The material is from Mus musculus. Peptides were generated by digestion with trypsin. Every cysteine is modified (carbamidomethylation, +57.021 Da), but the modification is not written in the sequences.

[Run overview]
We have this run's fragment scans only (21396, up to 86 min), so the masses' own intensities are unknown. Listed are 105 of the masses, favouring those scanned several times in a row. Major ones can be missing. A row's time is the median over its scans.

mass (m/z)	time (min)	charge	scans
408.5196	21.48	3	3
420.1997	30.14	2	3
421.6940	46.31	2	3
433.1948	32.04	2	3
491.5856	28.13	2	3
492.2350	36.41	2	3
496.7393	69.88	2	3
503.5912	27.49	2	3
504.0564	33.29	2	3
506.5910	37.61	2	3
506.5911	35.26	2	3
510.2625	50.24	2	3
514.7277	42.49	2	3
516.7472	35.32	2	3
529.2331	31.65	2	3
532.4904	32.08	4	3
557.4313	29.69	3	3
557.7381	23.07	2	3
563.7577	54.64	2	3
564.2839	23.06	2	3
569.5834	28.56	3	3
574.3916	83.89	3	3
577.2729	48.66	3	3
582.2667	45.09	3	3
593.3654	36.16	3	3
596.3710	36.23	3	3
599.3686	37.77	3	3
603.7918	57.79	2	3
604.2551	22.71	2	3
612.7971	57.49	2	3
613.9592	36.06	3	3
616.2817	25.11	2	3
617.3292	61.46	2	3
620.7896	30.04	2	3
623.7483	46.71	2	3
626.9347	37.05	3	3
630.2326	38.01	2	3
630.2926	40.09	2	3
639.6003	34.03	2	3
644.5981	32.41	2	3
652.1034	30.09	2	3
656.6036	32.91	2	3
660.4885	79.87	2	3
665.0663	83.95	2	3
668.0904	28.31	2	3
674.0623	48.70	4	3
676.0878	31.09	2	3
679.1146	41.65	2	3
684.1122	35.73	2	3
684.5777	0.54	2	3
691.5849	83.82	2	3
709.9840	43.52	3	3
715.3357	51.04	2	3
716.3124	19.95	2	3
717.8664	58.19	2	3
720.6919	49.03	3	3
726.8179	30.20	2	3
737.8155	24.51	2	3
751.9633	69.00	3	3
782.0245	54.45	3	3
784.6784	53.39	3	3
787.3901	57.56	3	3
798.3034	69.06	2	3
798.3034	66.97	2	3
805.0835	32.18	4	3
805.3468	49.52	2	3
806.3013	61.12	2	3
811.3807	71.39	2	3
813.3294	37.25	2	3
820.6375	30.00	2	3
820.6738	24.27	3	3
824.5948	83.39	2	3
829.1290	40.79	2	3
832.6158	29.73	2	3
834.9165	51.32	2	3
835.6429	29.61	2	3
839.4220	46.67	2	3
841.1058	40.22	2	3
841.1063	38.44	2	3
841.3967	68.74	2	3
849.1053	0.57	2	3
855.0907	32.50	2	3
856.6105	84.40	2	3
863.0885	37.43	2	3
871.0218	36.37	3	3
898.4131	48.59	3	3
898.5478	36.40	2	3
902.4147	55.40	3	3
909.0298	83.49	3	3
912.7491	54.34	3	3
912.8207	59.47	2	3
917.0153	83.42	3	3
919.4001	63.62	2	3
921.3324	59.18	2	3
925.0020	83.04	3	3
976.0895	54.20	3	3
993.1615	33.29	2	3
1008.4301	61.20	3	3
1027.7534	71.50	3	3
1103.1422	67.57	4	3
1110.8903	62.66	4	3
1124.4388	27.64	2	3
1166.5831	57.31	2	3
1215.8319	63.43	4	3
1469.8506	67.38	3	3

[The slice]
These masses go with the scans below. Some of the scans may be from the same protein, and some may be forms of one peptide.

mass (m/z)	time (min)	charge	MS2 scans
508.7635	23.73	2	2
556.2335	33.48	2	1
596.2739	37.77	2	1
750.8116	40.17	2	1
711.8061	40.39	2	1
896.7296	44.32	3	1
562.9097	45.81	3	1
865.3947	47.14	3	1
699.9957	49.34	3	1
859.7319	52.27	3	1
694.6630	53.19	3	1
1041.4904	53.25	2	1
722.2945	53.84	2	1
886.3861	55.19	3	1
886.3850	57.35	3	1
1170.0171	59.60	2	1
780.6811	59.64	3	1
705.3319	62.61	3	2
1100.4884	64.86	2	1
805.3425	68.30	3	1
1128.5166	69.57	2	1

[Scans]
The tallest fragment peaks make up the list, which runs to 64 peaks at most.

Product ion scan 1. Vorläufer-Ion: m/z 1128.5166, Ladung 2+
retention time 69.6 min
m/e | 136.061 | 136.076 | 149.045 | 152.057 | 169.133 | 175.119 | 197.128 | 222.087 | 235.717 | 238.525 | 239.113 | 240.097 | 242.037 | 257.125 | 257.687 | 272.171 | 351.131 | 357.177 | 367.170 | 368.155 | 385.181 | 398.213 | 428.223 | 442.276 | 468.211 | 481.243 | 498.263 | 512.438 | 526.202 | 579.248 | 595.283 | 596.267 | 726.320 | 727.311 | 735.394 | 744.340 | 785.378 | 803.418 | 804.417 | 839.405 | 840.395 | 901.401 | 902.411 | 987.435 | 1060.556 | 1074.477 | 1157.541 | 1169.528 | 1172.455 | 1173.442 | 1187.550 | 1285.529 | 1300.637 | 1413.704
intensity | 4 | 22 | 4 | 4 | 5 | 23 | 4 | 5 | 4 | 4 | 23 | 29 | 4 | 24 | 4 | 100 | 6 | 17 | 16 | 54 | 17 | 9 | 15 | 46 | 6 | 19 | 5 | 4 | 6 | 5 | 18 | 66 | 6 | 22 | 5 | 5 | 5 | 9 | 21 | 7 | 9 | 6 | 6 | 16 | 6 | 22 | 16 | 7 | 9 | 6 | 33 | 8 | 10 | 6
Likeliest peptide: QQQLDMLILSSDLEDSS[Phospho]PR at M+1 (0.90) / QQQLDMLILSSDLEDS[Phospho]SPR at M+1 (0.05)
The fragments leave the site open.
Peak labels (top candidate):
* 175.119 = y1
* 272.171 = y2
* 526.202 = y4
* 1172.455 = y10
* 1285.529 = y11
* 257.125 = b2
* 385.181 = b3
* 498.263 = b4
* 744.340 = b6
* 428.223 = y4-H3PO4
* 785.378 = y7-H3PO4
* 987.435 = y9-H3PO4
* 1074.477 = y10-H3PO4
* 1187.550 = y11-H3PO4
* 1300.637 = y12-H3PO4
* 239.113 = b2-H2O
* 240.097 = b2-NH3
* 367.170 = b3-H2O
* 368.155 = b3-NH3
* 481.243 = b4-NH3
* 595.283 = b5-H2O
* 596.267 = b5-NH3
* 726.320 = b6-H2O
* 727.311 = b6-NH3
* 839.405 = b7-H2O
* 840.395 = b7-NH3
* 357.177 = int QLD

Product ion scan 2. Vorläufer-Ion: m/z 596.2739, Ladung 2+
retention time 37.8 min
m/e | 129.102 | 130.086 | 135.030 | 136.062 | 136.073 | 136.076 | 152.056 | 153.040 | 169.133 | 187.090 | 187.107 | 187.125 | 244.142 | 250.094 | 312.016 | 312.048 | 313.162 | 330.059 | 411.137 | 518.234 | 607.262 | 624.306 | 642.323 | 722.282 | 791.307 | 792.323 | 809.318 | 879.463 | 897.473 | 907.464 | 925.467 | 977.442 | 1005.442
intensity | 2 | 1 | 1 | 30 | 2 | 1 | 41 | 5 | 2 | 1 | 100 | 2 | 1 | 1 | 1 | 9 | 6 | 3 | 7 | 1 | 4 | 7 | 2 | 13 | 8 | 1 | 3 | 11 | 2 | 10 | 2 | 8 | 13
Likeliest peptide: SRS[Phospho]PVDSPVPA (0.95)
Peak labels:
* 187.107 = y2
* 244.142 = b2
* 411.137 = b3
* 607.262 = b5
* 722.282 = b6
* 809.318 = b7
* 1005.442 = b9
* 313.162 = b3-H3PO4
* 624.306 = b6-H3PO4
* 791.307 = b7-H2O
* 907.464 = b9-H3PO4
* 977.442 = a9

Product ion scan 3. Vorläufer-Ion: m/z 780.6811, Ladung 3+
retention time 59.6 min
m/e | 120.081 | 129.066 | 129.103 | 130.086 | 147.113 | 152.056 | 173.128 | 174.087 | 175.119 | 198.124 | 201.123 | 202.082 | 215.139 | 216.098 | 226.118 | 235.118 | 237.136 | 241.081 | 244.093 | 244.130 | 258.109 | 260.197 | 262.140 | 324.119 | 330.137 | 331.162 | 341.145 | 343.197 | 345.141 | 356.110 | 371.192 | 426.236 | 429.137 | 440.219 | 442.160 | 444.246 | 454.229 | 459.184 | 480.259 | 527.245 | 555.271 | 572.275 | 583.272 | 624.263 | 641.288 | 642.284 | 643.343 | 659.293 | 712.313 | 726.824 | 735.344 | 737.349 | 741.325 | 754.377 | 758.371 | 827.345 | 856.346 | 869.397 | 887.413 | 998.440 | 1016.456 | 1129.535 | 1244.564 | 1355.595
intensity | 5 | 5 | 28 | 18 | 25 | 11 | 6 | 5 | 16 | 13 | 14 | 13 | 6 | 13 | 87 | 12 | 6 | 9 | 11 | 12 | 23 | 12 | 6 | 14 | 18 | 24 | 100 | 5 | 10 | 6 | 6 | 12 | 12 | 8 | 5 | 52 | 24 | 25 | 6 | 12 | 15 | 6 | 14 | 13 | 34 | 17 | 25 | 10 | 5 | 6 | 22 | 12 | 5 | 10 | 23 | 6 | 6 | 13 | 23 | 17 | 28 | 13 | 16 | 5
Likeliest peptide: NSQELSLPQDLEEDAQLS[Phospho]DK at M+1 (0.99)
Peak labels:
* 147.113 = y1
* 262.140 = y2
* 429.137 = y3
* 741.325 = y6
* 856.346 = y7
* 202.082 = b2
* 330.137 = b3
* 459.184 = b4
* 572.275 = b5
* 659.293 = b6
* 129.103 = y1-H2O
* 130.086 = y1-NH3
* 244.130 = y2-H2O
* 331.162 = y3-H3PO4
* 444.246 = y4-H3PO4
* 643.343 = y6-H3PO4
* 758.371 = y7-H3PO4
* 887.413 = y8-H3PO4
* 1016.456 = y9-H3PO4
* 1129.535 = y10-H3PO4
* 1244.564 = y11-H3PO4
* 735.344 = y13-H3PO4++
* 442.160 = b4-NH3
* 641.288 = b6-H2O
* 642.284 = b6-NH3
* 754.377 = b7-H2O
* 174.087 = a2
* 173.128 = int LS-CO
* 198.124 = int PQ-CO
* 201.123 = int LS
* 216.098 = int SQ
* 226.118 = int PQ
* 244.093 = int QD
* 258.109 = int QE
* 341.145 = int PQD
* 345.141 = int SQE
* 371.192 = int QEL
* 426.236 = int SLPQ
* 454.229 = int LPQD
* 583.272 = int PQDLE
* 712.313 = int PQDLEE

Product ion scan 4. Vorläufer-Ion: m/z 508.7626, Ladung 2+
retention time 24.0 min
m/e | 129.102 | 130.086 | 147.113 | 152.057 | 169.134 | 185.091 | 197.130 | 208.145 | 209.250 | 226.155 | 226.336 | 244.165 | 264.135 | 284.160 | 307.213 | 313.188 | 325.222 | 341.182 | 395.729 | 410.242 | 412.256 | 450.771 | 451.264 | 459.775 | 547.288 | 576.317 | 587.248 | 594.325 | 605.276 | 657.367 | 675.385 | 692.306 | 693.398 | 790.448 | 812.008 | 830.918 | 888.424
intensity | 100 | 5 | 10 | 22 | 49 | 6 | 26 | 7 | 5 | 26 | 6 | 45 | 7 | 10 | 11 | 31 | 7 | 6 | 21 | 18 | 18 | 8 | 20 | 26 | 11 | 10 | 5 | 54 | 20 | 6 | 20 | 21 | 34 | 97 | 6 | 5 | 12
Likeliest peptide: KPVSPPS[Phospho]PK (0.99)
Peak labels:
* 147.113 = y1
* 244.165 = y2
* 605.276 = y5
* 692.306 = y6
* 888.424 = y8
* 226.155 = b2
* 325.222 = b3
* 412.256 = b4
* 129.102 = y1-H2O
* 130.086 = y1-NH3
* 313.188 = y3-H3PO4
* 410.242 = y4-H3PO4
* 594.325 = y6-H3PO4
* 693.398 = y7-H3PO4
* 790.448 = y8-H3PO4
* 395.729 = y8-H3PO4++
* 208.145 = b2-H2O
* 307.213 = b3-H2O
* 675.385 = b7-H3PO4
* 459.775 = p-H3PO4++
* 169.134 = int PV-CO
* 185.091 = int SP
* 197.130 = int PV
* 284.160 = int PVS

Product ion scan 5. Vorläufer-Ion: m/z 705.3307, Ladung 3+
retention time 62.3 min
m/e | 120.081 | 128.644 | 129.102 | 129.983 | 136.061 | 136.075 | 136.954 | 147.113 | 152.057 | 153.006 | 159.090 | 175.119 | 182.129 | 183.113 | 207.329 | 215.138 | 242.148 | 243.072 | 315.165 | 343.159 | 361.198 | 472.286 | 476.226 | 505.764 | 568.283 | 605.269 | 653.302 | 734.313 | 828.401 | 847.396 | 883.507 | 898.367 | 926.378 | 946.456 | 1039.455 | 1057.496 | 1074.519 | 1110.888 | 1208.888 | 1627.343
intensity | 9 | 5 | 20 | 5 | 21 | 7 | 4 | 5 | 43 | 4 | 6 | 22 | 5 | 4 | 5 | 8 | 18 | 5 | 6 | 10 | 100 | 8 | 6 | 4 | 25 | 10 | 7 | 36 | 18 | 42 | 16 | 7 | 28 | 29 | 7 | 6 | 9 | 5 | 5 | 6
Likeliest peptide: LDRNS[Phospho]PYIQVLEEDWR at M+1 (0.99)
Peak labels:
* 175.119 = y1
* 361.198 = y2
* 476.226 = y3
* 605.269 = y4
* 734.313 = y5
* 847.396 = y6
* 946.456 = y7
* 1074.519 = y8
* 926.378 = b7
* 1039.455 = b8
* 1057.496 = y8-NH3
* 568.283 = b5-H3PO4
* 828.401 = b7-H3PO4
* 242.148 = int IQ
* 136.075 = Imm-Y
* 159.090 = Imm-W

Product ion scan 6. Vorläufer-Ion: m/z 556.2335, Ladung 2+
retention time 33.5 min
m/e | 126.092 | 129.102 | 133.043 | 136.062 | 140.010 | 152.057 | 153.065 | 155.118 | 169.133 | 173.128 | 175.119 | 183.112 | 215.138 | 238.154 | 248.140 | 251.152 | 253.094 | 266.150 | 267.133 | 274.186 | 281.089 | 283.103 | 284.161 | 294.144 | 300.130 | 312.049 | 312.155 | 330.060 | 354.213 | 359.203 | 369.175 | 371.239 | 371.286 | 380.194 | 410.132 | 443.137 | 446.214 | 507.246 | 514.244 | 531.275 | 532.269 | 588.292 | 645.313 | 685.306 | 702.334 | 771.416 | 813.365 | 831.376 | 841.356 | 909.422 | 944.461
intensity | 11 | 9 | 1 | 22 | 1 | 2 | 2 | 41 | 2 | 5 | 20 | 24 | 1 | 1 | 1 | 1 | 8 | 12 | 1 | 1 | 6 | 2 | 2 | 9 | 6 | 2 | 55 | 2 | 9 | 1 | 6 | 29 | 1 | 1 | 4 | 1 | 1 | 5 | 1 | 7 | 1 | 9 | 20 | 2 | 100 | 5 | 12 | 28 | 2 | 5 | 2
Likeliest peptide: S[Phospho]LEGGGCPVR (0.99)
Peak labels:
* 175.119 = y1
* 274.186 = y2
* 371.239 = y3
* 531.275 = y4
* 588.292 = y5
* 645.313 = y6
* 702.334 = y7
* 831.376 = y8
* 944.461 = y9
* 281.089 = b2
* 410.132 = b3
* 354.213 = y3-NH3
* 514.244 = y4-NH3
* 685.306 = y7-NH3
* 813.365 = y8-H2O
* 183.112 = b2-H3PO4
* 312.155 = b3-H3PO4
* 369.175 = b4-H3PO4
* 140.010 = a1
* 253.094 = a2
* 507.246 = p-H3PO4++
* 133.043 = Imm-C(cam)

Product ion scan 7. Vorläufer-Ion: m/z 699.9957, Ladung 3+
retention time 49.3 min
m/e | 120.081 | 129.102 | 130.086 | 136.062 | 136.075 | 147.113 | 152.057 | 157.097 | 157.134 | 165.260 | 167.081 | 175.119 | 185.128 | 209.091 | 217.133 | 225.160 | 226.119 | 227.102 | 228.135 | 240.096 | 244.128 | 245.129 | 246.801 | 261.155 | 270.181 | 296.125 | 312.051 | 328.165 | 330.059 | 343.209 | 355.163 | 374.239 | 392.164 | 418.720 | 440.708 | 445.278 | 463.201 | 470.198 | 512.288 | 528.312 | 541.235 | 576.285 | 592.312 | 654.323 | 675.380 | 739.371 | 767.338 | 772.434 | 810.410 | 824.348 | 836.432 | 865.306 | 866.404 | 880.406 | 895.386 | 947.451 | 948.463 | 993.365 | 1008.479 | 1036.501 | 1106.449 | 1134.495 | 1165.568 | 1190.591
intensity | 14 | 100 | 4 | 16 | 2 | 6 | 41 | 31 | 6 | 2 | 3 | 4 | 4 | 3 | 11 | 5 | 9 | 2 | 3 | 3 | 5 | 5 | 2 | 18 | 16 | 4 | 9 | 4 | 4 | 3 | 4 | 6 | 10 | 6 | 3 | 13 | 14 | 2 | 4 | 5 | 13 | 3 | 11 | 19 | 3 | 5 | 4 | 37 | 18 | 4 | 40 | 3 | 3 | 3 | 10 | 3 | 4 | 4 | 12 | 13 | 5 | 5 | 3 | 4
Likeliest peptide: GVLADRES[Phospho]PEQPFM[Oxidation]ALNK (0.99)
Peak labels:
* 147.113 = y1
* 261.155 = y2
* 374.239 = y3
* 445.278 = y4
* 592.312 = y5
* 836.432 = y7
* 418.720 = y7++
* 1190.591 = y10
* 157.097 = b2
* 270.181 = b3
* 130.086 = y1-NH3
* 244.128 = y2-NH3
* 528.312 = y5-CH4SO
* 675.380 = y6-CH4SO
* 772.434 = y7-CH4SO
* 810.410 = b8-H3PO4
* 1036.501 = b10-H3PO4
* 129.102 = a2
* 157.134 = int LA-CO
* 185.128 = int LA
* 209.091 = int PE-H2O
* 217.133 = int PF-CO
* 226.119 = int QP
* 227.102 = int PE
* 228.135 = int LN
* 245.129 = int PF
* 355.163 = int PEQ
* 392.164 = int PFM[Oxidation]
* 463.201 = int PFM[Oxidation]A
* 576.285 = int PFM[Oxidation]AL
* 120.081 = Imm-F

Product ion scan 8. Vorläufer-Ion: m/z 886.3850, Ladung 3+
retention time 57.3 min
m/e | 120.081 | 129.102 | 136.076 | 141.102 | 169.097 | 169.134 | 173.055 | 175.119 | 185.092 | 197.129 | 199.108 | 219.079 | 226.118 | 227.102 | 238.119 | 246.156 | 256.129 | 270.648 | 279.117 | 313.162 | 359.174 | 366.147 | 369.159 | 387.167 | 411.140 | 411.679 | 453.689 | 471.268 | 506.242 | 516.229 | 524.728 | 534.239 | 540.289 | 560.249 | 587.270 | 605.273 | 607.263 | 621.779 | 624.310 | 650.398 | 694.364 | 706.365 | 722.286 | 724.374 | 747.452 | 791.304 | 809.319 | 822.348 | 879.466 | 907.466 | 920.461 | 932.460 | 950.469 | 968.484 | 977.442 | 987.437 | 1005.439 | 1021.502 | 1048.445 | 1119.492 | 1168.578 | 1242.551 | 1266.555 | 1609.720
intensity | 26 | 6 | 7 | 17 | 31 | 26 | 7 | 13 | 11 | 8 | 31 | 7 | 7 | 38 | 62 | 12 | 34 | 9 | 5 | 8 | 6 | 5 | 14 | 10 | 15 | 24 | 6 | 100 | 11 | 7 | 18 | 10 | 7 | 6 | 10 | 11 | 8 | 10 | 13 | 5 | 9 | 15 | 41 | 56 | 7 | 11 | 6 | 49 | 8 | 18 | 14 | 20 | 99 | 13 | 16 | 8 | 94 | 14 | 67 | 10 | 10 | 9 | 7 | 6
Compared with scan 2, the neutral mass is about 1465.60 Da heavier. Shared peaks include scan 2's b3, b5, b6, b7 and b9.
Likeliest peptide: SRS[Phospho]PVDSPVPASMFAPEPSS[Phospho]PGAAR (0.90) / S[Phospho]RSPVDSPVPASMFAPEPSS[Phospho]PGAAR (0.05)
The fragments leave the site open.
Peak labels (top candidate):
* 175.119 = y1
* 246.156 = y2
* 471.268 = y5
* 822.348 = y8
* 411.679 = y8++
* 1048.445 = y10
* 524.728 = y10++
* 1119.492 = y11
* 560.249 = y11++
* 1266.555 = y12
* 411.140 = b3
* 607.263 = b5
* 722.286 = b6
* 809.319 = b7
* 453.689 = b8++
* 1005.439 = b9
* 587.270 = b11++
* 1609.720 = b15
* 540.289 = y6-H3PO4
* 270.648 = y6-H3PO4++
* 724.374 = y8-H3PO4
* 950.469 = y10-H3PO4
* 1021.502 = y11-H3PO4
* 1168.578 = y12-H3PO4
* 313.162 = b3-H3PO4
* 624.310 = b6-H3PO4
* 791.304 = b7-H2O
* 907.466 = b9-H3PO4
* 987.437 = b9-H2O
* 1242.551 = b12-H2O
* 621.779 = b12-H2O++
* 977.442 = a9
* 141.102 = int PA-CO
* 169.097 = int PA
* 169.134 = int PV-CO
* 185.092 = int SP
* 197.129 = int PV
* 199.108 = int PE-CO
* 219.079 = int SM
* 226.118 = int PGA
* 227.102 = int PE
* 238.119 = int PAS-H2O
* 256.129 = int PAS
* 279.117 = int MF
* 366.147 = int SMF
* 387.167 = int PASM
* 534.239 = int PASMF
* 605.273 = int PASMFA
* 120.081 = Imm-F

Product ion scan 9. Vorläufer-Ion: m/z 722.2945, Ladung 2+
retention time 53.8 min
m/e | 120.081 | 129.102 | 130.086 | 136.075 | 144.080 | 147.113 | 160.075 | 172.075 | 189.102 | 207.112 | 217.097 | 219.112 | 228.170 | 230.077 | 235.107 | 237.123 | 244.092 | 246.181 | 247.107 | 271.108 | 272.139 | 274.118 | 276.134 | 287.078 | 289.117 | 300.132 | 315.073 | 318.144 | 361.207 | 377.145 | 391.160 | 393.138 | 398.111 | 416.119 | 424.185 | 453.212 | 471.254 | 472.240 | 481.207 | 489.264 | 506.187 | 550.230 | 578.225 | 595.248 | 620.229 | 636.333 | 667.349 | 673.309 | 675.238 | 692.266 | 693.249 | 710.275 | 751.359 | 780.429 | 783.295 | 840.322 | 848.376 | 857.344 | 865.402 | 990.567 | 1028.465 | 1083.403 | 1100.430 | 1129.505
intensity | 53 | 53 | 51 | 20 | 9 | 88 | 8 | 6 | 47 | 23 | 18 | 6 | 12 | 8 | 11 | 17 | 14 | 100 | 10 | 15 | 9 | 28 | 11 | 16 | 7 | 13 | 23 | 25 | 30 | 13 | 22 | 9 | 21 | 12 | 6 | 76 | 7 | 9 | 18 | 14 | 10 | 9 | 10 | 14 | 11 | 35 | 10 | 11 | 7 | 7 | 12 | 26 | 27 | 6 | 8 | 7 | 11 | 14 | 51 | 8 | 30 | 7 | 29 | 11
Likeliest peptide: S[Phospho]FTYNDFQDVK (0.99)
Peak labels:
* 147.113 = y1
* 246.181 = y2
* 361.207 = y3
* 489.264 = y4
* 636.333 = y5
* 751.359 = y6
* 865.402 = y7
* 1028.465 = y8
* 1129.505 = y9
* 315.073 = b2
* 416.119 = b3
* 129.102 = y1-H2O
* 130.086 = y1-NH3
* 228.170 = y2-H2O
* 471.254 = y4-H2O
* 472.240 = y4-NH3
* 848.376 = y7-NH3
* 217.097 = b2-H3PO4
* 318.144 = b3-H3PO4
* 398.111 = b3-H2O
* 481.207 = b4-H3PO4
* 595.248 = b5-H3PO4
* 710.275 = b6-H3PO4
* 857.344 = b7-H3PO4
* 1100.430 = b9-H3PO4
* 287.078 = a2
* 673.309 = p-H3PO4++
* 230.077 = int ND
* 244.092 = int QD
* 276.134 = int FQ
* 377.145 = int NDF
* 391.160 = int DFQ
* 393.138 = int YND
* 506.187 = int DFQD
* 120.081 = Imm-F
* 136.075 = Imm-Y

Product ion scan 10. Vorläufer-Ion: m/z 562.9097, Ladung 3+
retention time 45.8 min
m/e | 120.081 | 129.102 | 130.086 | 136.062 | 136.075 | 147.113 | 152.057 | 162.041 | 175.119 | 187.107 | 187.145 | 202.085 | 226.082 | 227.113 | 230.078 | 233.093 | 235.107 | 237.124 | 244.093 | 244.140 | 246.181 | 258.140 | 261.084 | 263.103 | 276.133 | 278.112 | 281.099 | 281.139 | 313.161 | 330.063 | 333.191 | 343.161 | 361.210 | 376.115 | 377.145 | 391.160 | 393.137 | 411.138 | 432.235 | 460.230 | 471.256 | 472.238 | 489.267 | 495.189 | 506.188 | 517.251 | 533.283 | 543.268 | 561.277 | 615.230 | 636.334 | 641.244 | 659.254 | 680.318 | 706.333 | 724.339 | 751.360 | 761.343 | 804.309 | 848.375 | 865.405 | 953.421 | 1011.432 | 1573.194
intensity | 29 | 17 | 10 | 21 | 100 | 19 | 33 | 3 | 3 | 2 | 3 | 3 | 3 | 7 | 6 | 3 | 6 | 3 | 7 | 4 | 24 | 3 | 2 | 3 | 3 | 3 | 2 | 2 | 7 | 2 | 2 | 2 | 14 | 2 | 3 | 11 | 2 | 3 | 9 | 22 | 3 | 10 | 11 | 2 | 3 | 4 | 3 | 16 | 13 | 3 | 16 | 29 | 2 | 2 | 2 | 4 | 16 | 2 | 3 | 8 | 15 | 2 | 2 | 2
Compared with scan 9, this peptide measures about 243.13 Da heavier. The peaks in common include that scan's y1, y2, y3, y4, y5, y6 and y7. Moved by the same mass: scan 9's b3 to 659.254 (b5 here).
Likeliest peptide: SRS[Phospho]FTYNDFQDVK (0.99)
Peak labels:
* 147.113 = y1
* 246.181 = y2
* 361.210 = y3
* 489.267 = y4
* 636.334 = y5
* 751.360 = y6
* 865.405 = y7
* 244.140 = b2
* 411.138 = b3
* 659.254 = b5
* 129.102 = y1-H2O
* 130.086 = y1-NH3
* 471.256 = y4-H2O
* 472.238 = y4-NH3
* 848.375 = y7-NH3
* 1011.432 = y8-NH3
* 227.113 = b2-NH3
* 313.161 = b3-H3PO4
* 460.230 = b4-H3PO4
* 561.277 = b5-H3PO4
* 641.244 = b5-H2O
* 281.139 = b5-H3PO4++
* 724.339 = b6-H3PO4
* 804.309 = b6-H2O
* 230.078 = int ND
* 235.107 = int DF-CO
* 244.093 = int QD
* 263.103 = int DF
* 276.133 = int FQ
* 278.112 = int YN
* 343.161 = int QDV
* 377.145 = int NDF
* 391.160 = int DFQ
* 393.137 = int YND
* 506.188 = int DFQD
* 120.081 = Imm-F
* 136.075 = Imm-Y

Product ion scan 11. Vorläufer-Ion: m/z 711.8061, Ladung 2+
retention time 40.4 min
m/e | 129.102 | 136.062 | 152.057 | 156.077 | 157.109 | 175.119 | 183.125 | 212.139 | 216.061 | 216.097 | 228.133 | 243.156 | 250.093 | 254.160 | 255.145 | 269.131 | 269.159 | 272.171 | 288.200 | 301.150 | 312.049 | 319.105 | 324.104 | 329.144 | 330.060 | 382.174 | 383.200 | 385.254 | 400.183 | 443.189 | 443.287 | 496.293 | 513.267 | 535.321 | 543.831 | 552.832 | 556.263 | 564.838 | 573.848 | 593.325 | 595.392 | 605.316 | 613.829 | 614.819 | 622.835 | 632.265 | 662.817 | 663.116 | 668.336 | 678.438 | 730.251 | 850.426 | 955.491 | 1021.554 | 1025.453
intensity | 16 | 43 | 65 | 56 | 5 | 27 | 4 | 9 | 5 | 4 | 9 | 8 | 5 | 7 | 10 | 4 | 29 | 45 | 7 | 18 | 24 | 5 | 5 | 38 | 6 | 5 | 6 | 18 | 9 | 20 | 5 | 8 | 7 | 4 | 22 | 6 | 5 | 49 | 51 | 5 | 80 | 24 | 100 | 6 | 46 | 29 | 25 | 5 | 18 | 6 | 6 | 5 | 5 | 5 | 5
Likeliest peptide: no reliable match

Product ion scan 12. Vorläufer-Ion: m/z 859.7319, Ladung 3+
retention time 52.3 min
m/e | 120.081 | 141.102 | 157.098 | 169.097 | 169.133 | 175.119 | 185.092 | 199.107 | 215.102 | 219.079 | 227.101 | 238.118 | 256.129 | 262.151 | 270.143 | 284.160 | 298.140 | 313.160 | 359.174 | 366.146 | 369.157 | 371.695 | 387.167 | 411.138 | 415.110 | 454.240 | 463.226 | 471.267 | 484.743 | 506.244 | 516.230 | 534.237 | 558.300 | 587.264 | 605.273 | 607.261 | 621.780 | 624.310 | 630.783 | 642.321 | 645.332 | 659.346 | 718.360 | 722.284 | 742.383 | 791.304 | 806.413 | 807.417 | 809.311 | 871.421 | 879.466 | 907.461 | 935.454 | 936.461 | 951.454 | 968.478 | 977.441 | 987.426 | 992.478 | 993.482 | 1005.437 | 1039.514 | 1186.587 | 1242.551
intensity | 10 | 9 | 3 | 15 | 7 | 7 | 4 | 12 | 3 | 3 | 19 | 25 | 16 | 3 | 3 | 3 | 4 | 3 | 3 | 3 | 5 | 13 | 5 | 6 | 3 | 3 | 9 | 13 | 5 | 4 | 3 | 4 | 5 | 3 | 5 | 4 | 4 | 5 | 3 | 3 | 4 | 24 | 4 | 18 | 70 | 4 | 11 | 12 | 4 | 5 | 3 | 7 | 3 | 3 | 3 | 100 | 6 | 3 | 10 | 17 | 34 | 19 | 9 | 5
Compared with scan 8, the neutral mass is about 79.96 Da lighter. The peaks in common include scan 8's b3, b5, b6, b7, b9, b11++, y1 and y5. Moved by the same mass, divided by the ion's charge: that scan's y8 to 742.383, y8++ to 371.695, y10 to 968.478, y10++ to 484.743, y11 to 1039.514.
Likeliest peptide: SRS[Phospho]PVDSPVPASMFAPEPSSPGAAR (0.90) / S[Phospho]RSPVDSPVPASMFAPEPSSPGAAR (0.05)
The fragments leave the site open.
Peak labels (top candidate):
* 175.119 = y1
* 471.267 = y5
* 558.300 = y6
* 645.332 = y7
* 742.383 = y8
* 371.695 = y8++
* 871.421 = y9
* 968.478 = y10
* 484.743 = y10++
* 1039.514 = y11
* 1186.587 = y12
* 411.138 = b3
* 607.261 = b5
* 722.284 = b6
* 809.311 = b7
* 1005.437 = b9
* 587.264 = b11++
* 630.783 = b12++
* 454.240 = y5-NH3
* 951.454 = y10-NH3
* 313.160 = b3-H3PO4
* 624.310 = b6-H3PO4
* 791.304 = b7-H2O
* 907.461 = b9-H3PO4
* 987.426 = b9-H2O
* 1242.551 = b12-H2O
* 621.780 = b12-H2O++
* 977.441 = a9
* 141.102 = int PA-CO
* 157.098 = int SP-CO
* 169.097 = int PA
* 185.092 = int SP
* 199.107 = int PE-CO
* 215.102 = int VD
* 219.079 = int SM
* 227.101 = int PE
* 238.118 = int PAS-H2O
* 256.129 = int PAS
* 284.160 = int SPV
* 298.140 = int APE
* 366.146 = int SMF
* 387.167 = int PASM
* 534.237 = int PASMF
* 605.273 = int PASMFA
* 120.081 = Imm-F

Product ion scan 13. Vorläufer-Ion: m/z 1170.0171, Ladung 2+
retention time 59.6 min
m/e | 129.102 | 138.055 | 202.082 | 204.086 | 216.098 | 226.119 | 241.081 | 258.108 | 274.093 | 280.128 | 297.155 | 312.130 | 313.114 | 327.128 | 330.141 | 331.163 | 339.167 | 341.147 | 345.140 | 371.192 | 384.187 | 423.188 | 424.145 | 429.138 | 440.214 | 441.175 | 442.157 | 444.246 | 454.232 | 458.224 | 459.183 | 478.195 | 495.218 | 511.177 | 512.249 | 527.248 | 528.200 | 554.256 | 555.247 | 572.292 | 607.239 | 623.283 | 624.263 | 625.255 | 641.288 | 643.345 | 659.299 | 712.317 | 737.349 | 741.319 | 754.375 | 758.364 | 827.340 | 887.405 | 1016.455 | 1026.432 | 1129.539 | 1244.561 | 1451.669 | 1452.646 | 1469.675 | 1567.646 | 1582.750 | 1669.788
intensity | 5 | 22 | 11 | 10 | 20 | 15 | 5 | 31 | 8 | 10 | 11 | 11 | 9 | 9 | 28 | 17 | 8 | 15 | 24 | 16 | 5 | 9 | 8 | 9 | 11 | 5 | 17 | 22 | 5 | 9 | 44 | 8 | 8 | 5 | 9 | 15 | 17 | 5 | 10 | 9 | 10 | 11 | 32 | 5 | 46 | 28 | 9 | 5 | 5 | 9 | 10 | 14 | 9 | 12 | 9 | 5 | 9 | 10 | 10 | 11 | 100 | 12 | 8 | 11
Likeliest peptide: NSQELSLPQDLEEDAQLS[Phospho]DK (0.99)
Peak labels:
* 429.138 = y3
* 741.319 = y6
* 1567.646 = y13
* 202.082 = b2
* 330.141 = b3
* 459.183 = b4
* 659.299 = b6
* 129.102 = y1-H2O
* 331.163 = y3-H3PO4
* 444.246 = y4-H3PO4
* 643.345 = y6-H3PO4
* 758.364 = y7-H3PO4
* 887.405 = y8-H3PO4
* 1016.455 = y9-H3PO4
* 1129.539 = y10-H3PO4
* 1244.561 = y11-H3PO4
* 1469.675 = y13-H3PO4
* 1582.750 = y14-H3PO4
* 312.130 = b3-H2O
* 313.114 = b3-NH3
* 441.175 = b4-H2O
* 442.157 = b4-NH3
* 554.256 = b5-H2O
* 641.288 = b6-H2O
* 754.375 = b7-H2O
* 216.098 = int SQ
* 226.119 = int PQ
* 258.108 = int QE
* 327.128 = int SQE-H2O
* 341.147 = int PQD
* 345.140 = int SQE
* 371.192 = int QEL
* 454.232 = int LPQD
* 458.224 = int SQEL
* 712.317 = int PQDLEE

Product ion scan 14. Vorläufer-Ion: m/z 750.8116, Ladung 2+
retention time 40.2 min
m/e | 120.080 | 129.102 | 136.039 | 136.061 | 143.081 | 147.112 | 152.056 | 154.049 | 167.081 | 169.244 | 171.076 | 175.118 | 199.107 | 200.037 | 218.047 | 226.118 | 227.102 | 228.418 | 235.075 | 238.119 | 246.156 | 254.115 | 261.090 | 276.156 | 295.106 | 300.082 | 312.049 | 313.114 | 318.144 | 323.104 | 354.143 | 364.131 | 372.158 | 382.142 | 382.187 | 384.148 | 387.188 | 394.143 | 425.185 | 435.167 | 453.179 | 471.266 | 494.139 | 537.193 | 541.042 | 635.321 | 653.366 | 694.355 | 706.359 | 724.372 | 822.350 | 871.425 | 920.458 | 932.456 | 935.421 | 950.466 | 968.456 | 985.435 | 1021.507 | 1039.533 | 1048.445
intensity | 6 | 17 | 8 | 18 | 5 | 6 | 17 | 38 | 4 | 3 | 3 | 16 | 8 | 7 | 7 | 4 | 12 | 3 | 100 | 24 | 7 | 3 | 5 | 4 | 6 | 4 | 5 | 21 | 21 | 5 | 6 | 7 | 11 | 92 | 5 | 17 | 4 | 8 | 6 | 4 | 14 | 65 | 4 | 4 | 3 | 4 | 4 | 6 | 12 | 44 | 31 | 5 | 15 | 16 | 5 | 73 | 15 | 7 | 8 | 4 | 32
Relative to scan 8, this peptide measures about 1156.52 Da lighter. Recurring here: that scan's y1, y2, y5, y8 and y10.
Likeliest peptide: SM[Oxidation]FAPEPSS[Phospho]PGAAR (0.80) / SM[Oxidation]FAPEPS[Phospho]SPGAAR (0.15)
The fragments leave the site open.
Peak labels (top candidate):
* 175.118 = y1
* 246.156 = y2
* 471.266 = y5
* 822.350 = y8
* 1048.445 = y10
* 235.075 = b2
* 382.142 = b3
* 453.179 = b4
* 724.372 = y8-H3PO4
* 950.466 = y10-H3PO4
* 1021.507 = y11-H3PO4
* 171.076 = b2-CH4SO
* 318.144 = b3-CH4SO
* 364.131 = b3-H2O
* 435.167 = b4-H2O
* 354.143 = a3
* 425.185 = a4
* 143.081 = int AA
* 199.107 = int PE-CO
* 226.118 = int PGA
* 227.102 = int PE
* 120.080 = Imm-F

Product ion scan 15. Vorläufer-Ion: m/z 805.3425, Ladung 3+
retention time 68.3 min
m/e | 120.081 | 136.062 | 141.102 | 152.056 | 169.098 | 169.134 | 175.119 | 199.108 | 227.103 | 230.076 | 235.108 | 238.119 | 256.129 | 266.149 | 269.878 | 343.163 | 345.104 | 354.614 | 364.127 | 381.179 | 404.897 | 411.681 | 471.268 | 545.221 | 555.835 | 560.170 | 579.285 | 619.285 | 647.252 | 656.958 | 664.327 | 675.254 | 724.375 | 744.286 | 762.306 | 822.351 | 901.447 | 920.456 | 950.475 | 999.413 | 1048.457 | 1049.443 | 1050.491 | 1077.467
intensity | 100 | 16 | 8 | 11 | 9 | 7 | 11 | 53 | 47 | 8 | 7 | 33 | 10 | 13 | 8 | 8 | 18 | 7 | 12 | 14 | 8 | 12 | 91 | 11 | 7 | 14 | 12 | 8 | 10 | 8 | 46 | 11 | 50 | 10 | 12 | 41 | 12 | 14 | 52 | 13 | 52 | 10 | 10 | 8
Relative to scan 8, this peptide measures about 243.13 Da lighter. Shared peaks include scan 8's y1, y5, y8 and y8++. Shifted by that mass: that scan's b5 to 364.127 (b3 here), b9 to 762.306 (b7 here).
Likeliest peptide: S[Phospho]PVDSPVPASMFAPEPSS[Phospho]PGAAR (0.75) / S[Phospho]PVDSPVPASMFAPEPS[Phospho]SPGAAR (0.10)
The fragments leave the site open.
Peak labels (top candidate):
* 175.119 = y1
* 471.268 = y5
* 822.351 = y8
* 411.681 = y8++
* 364.127 = b3
* 762.306 = b7
* 724.375 = y8-H3PO4
* 950.475 = y10-H3PO4
* 266.149 = b3-H3PO4
* 381.179 = b4-H3PO4
* 664.327 = b7-H3PO4
* 999.413 = b10-H2O
* 1050.491 = b11-H3PO4
* 141.102 = int PA-CO
* 169.098 = int PA
* 199.108 = int PE-CO
* 227.103 = int PE
* 238.119 = int PAS-H2O
* 256.129 = int PAS
* 120.081 = Imm-F

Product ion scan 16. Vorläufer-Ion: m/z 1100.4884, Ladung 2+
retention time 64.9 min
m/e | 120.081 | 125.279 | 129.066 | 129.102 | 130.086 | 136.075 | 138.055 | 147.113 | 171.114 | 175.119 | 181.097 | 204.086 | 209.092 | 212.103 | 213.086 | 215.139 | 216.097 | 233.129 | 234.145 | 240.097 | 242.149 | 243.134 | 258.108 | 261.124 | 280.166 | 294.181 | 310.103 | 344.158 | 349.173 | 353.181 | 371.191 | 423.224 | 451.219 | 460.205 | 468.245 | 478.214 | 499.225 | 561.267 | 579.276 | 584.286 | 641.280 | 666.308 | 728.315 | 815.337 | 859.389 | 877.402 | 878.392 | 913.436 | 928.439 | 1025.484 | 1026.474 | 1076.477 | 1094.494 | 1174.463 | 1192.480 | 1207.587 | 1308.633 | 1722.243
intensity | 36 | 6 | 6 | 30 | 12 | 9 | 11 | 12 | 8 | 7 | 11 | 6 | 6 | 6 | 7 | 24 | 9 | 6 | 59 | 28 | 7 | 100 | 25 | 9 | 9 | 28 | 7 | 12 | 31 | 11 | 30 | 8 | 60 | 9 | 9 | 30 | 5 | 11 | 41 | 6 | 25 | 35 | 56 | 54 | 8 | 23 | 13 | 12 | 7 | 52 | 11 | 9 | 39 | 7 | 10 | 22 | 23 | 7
Likeliest peptide: [Gln->pyro-Glu]-QPLEQSQTIS[Phospho]PLSSYEDSK (0.99)
Peak labels:
* 147.113 = y1
* 234.145 = y2
* 349.173 = y3
* 478.214 = y4
* 641.280 = y5
* 728.315 = y6
* 815.337 = y7
* 928.439 = y8
* 1025.484 = y9
* 1192.480 = y10
* 209.092 = b2
* 451.219 = b4
* 579.276 = b5
* 666.308 = b6
* 129.102 = y1-H2O
* 130.086 = y1-NH3
* 460.205 = y4-H2O
* 1094.494 = y10-H3PO4
* 1174.463 = y10-H2O
* 1207.587 = y11-H3PO4
* 1308.633 = y12-H3PO4
* 561.267 = b5-H2O
* 877.402 = b8-H2O
* 878.392 = b8-NH3
* 181.097 = a2
* 294.181 = a3
* 423.224 = a4
* 215.139 = int TI
* 216.097 = int QS
* 240.097 = int EQ-H2O
* 243.134 = int LE
* 258.108 = int EQ
* 344.158 = int QSQ
* 353.181 = int LEQ-H2O
* 371.191 = int LEQ
* 468.245 = int PLEQ
* 136.075 = Imm-Y

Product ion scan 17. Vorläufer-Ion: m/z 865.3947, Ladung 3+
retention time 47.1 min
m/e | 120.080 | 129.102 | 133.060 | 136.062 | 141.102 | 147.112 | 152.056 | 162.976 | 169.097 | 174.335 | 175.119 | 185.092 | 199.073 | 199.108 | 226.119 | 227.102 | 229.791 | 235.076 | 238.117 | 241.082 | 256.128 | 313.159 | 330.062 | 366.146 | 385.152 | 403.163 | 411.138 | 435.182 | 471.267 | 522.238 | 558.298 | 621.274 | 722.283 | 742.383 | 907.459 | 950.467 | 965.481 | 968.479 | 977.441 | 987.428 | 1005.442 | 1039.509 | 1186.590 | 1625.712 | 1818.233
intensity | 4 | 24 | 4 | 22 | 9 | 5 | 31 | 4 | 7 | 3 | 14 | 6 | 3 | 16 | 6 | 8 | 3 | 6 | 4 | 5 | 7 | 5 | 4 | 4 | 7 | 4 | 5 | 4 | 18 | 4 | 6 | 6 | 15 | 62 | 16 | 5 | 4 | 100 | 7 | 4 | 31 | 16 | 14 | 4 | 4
Likeliest peptide: SRS[Phospho]PVDSPVPASM[Oxidation]FAPEPSSPGAAR at M+1 (0.75) / S[Phospho]RSPVDSPVPASM[Oxidation]FAPEPSSPGAAR at M+1 (0.15)
The fragments leave the site open.
Peak labels (top candidate):
* 175.119 = y1
* 471.267 = y5
* 558.298 = y6
* 742.383 = y8
* 968.479 = y10
* 1039.509 = y11
* 1186.590 = y12
* 411.138 = b3
* 722.283 = b6
* 1005.442 = b9
* 1625.712 = b15
* 950.467 = y10-H2O
* 313.159 = b3-H3PO4
* 907.459 = b9-H3PO4
* 987.428 = b9-H2O
* 977.441 = a9
* 141.102 = int PA-CO
* 169.097 = int PA
* 185.092 = int SP
* 199.108 = int PE-CO
* 226.119 = int PGA
* 227.102 = int PE
* 235.076 = int SM[Oxidation]
* 238.117 = int PAS-H2O
* 256.128 = int PAS
* 366.146 = int M[Oxidation]FA
* 403.163 = int PASM[Oxidation]
* 621.274 = int PASM[Oxidation]FA
* 120.080 = Imm-F

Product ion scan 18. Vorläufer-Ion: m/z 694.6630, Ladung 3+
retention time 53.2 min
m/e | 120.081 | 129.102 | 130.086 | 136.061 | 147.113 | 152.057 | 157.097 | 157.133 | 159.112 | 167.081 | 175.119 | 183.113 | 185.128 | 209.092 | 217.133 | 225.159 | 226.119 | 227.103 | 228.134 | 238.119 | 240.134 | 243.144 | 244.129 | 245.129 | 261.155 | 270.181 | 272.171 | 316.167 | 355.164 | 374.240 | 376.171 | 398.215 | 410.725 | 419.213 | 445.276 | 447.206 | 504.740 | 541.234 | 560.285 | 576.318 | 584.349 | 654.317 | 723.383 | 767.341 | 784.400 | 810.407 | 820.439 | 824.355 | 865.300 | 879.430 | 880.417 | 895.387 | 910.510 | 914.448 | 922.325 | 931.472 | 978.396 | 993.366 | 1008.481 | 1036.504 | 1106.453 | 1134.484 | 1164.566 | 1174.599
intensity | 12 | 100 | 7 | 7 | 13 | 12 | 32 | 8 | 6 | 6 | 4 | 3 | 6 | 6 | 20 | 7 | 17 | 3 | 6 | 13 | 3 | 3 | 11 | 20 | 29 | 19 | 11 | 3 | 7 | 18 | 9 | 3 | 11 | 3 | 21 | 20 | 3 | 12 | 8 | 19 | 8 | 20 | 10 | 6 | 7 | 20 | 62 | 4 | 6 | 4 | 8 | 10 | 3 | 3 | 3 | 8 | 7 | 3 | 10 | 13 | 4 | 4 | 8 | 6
Relative to scan 7, the neutral mass is about 16.00 Da lighter. The peaks in common include that scan's b2, b3, y1, y2, y3 and y4. Moved by the same mass, divided by the ion's charge: that scan's y5 to 576.318, y7 to 820.439, y7++ to 410.725, y10 to 1174.599.
Likeliest peptide: GVLADRES[Phospho]PEQPFMALNK (0.99)
Peak labels:
* 147.113 = y1
* 261.155 = y2
* 374.240 = y3
* 445.276 = y4
* 576.318 = y5
* 723.383 = y6
* 820.439 = y7
* 410.725 = y7++
* 1174.599 = y10
* 157.097 = b2
* 270.181 = b3
* 1134.484 = b10
* 130.086 = y1-NH3
* 243.144 = y2-H2O
* 244.129 = y2-NH3
* 931.472 = y8-NH3
* 914.448 = y16-H3PO4++
* 810.407 = b8-H3PO4
* 1036.504 = b10-H3PO4
* 1164.566 = b11-H3PO4
* 129.102 = a2
* 157.133 = int LA-CO
* 185.128 = int LA
* 209.092 = int PE-H2O
* 217.133 = int PF-CO
* 226.119 = int QP
* 227.103 = int PE
* 228.134 = int LN
* 245.129 = int PF
* 316.167 = int MAL
* 355.164 = int PEQ
* 376.171 = int PFM
* 447.206 = int PFMA
* 120.081 = Imm-F

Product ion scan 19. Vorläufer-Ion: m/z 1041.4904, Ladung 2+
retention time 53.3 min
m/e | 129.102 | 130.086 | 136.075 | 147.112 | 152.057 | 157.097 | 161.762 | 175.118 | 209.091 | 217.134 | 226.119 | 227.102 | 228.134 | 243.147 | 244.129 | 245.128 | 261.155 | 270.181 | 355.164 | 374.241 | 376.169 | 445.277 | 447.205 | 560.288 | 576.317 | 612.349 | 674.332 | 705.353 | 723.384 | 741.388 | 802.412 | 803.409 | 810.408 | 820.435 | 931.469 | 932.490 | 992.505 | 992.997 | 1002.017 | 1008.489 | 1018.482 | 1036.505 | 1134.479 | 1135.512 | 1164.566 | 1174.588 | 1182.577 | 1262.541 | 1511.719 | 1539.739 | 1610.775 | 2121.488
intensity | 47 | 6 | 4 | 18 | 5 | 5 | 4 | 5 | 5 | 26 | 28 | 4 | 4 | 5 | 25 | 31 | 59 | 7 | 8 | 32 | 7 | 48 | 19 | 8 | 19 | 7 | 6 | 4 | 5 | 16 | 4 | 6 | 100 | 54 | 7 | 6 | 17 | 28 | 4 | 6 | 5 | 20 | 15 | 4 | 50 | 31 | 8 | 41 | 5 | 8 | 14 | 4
The same neutral mass as scan 18, in a different charge state and at about the same time. Recurring here: that scan's y1, y2, y3, y4, y5, y6, y7 and y10.
Likeliest peptide: GVLADRES[Phospho]PEQPFMALNK (0.99)
Peak labels:
* 147.112 = y1
* 261.155 = y2
* 374.241 = y3
* 445.277 = y4
* 576.317 = y5
* 723.384 = y6
* 820.435 = y7
* 1174.588 = y10
* 157.097 = b2
* 270.181 = b3
* 612.349 = b6
* 741.388 = b7
* 1134.479 = b10
* 1262.541 = b11
* 130.086 = y1-NH3
* 243.147 = y2-H2O
* 244.129 = y2-NH3
* 803.409 = y7-NH3
* 931.469 = y8-NH3
* 810.408 = b8-H3PO4
* 1036.505 = b10-H3PO4
* 1164.566 = b11-H3PO4
* 1539.739 = b14-H3PO4
* 1610.775 = b15-H3PO4
* 129.102 = a2
* 992.505 = p-H3PO4++
* 209.091 = int PE-H2O
* 217.134 = int PF-CO
* 226.119 = int QP
* 227.102 = int PE
* 228.134 = int LN
* 245.128 = int PF
* 376.169 = int PFM
* 447.205 = int PFMA
* 560.288 = int PFMAL
* 674.332 = int PFMALN

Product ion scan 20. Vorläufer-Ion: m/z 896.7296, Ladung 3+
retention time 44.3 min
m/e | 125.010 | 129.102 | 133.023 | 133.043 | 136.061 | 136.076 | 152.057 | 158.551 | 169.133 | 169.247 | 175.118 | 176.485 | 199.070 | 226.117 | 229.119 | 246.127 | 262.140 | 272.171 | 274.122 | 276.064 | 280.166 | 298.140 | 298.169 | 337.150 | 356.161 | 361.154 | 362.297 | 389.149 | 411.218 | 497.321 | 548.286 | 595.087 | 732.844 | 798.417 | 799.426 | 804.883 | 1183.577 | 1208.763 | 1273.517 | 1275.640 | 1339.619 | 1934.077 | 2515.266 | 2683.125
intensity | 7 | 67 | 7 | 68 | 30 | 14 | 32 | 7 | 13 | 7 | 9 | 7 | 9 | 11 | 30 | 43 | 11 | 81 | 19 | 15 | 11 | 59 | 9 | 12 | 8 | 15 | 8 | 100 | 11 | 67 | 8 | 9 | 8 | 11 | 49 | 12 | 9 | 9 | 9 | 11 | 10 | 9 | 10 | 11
Likeliest peptide: unidentified

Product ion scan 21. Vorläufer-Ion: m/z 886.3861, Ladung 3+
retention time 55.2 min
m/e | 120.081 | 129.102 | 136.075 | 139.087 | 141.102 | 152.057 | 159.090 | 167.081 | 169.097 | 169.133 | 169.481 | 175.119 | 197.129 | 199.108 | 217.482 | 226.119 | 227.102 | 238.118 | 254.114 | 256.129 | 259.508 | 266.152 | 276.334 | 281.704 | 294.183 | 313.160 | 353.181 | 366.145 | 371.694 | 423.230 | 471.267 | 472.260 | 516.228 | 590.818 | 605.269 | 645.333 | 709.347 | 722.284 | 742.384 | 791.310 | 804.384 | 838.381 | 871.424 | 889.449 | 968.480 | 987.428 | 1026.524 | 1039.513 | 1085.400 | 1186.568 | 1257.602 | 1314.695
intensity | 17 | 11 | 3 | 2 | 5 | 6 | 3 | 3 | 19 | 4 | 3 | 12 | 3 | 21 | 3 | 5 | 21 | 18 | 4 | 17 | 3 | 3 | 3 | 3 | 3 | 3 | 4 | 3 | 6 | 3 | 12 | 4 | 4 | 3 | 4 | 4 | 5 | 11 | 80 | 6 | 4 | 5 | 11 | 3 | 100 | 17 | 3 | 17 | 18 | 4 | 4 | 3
The same precursor as scan 8, but 2 min earlier. A modification may sit on another residue here, which would move the fragments between the two sites. The peaks in common include scan 8's b6, y1 and y5.
Likeliest peptide: SRS[Phospho]PVDS[Phospho]PVPASMFAPEPSSPGAAR (0.80) / S[Phospho]RSPVDS[Phospho]PVPASMFAPEPSSPGAAR (0.20)
The fragments leave the site open.
Peak labels (top candidate):
* 175.119 = y1
* 471.267 = y5
* 645.333 = y7
* 742.384 = y8
* 371.694 = y8++
* 871.424 = y9
* 968.480 = y10
* 1039.513 = y11
* 1186.568 = y12
* 722.284 = b6
* 1085.400 = b9
* 313.160 = b3-H3PO4
* 791.310 = b7-H3PO4
* 987.428 = b9-H3PO4
* 141.102 = int PA-CO
* 169.097 = int PA
* 169.133 = int PV-CO
* 197.129 = int PV
* 199.108 = int PE-CO
* 226.119 = int PGA
* 227.102 = int PE
* 238.118 = int PAS-H2O
* 256.129 = int PAS
* 294.183 = int PVP
* 366.145 = int SMF
* 605.269 = int PASMFA
* 120.081 = Imm-F

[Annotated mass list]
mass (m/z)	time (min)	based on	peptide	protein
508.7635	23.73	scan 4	KPVSPPS[Phospho]PK	Fhod1
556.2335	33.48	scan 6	S[Phospho]LEGGGCPVR	Fhod1
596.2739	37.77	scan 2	SRS[Phospho]PVDSPVPA	Gtpbp1
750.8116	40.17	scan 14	SM[Oxidation]FAPEPSS[Phospho]PGAAR (site uncertain)	Gtpbp1
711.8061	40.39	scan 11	unknown	-
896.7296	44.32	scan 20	unknown	-
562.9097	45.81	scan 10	SRS[Phospho]FTYNDFQDVK	Rgs18
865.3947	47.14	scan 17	SRS[Phospho]PVDSPVPASM[Oxidation]FAPEPSSPGAAR at M+1 (site uncertain)	Gtpbp1
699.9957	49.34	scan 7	GVLADRES[Phospho]PEQPFM[Oxidation]ALNK	Card9
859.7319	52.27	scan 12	SRS[Phospho]PVDSPVPASMFAPEPSSPGAAR (site uncertain)	Gtpbp1
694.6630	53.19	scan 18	GVLADRES[Phospho]PEQPFMALNK	Card9
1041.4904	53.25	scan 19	GVLADRES[Phospho]PEQPFMALNK	Card9
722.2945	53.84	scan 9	S[Phospho]FTYNDFQDVK	Rgs18
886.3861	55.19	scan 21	SRS[Phospho]PVDS[Phospho]PVPASMFAPEPSSPGAAR (site uncertain)	Gtpbp1
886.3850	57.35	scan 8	SRS[Phospho]PVDSPVPASMFAPEPSS[Phospho]PGAAR (site uncertain)	Gtpbp1
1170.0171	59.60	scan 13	NSQELSLPQDLEEDAQLS[Phospho]DK	Card9
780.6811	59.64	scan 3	NSQELSLPQDLEEDAQLS[Phospho]DK at M+1	Card9
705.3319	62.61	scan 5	LDRNS[Phospho]PYIQVLEEDWR at M+1	Card9
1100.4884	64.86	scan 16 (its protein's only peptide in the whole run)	[Gln->pyro-Glu]-QPLEQSQTIS[Phospho]PLSSYEDSK	Znf148 (rests on one peptide)
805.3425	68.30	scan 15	S[Phospho]PVDSPVPASMFAPEPSS[Phospho]PGAAR (site uncertain)	Gtpbp1
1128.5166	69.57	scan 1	QQQLDMLILSSDLEDSS[Phospho]PR at M+1 (site uncertain)	Card9

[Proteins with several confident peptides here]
- Scans 1, 3, 5, 7, 13, 18 and 19: 4 peptides of Caspase recruitment domain-containing protein 9 (Card9, A2AIV8). These scans cover residues 273-288 and 415-471 of its 536 residues.
- Scans 2, 8, 12, 14, 15, 17 and 21: 4 peptides of GTP-binding protein 1 (Gtpbp1, O08582). These scans cover residues 6-30 of its 668 residues.
- Scans 4 and 6: 2 peptides of FH1/FH2 domain-containing protein 1 (Fhod1, Q6P9Q4). These scans cover residues 370-379 and 521-529 of its 1197 residues.
- Scans 9 and 10: 2 peptides of Regulator of G-protein signaling 18 (Rgs18, Q99PG4). These scans cover residues 216-228 of its 235 residues.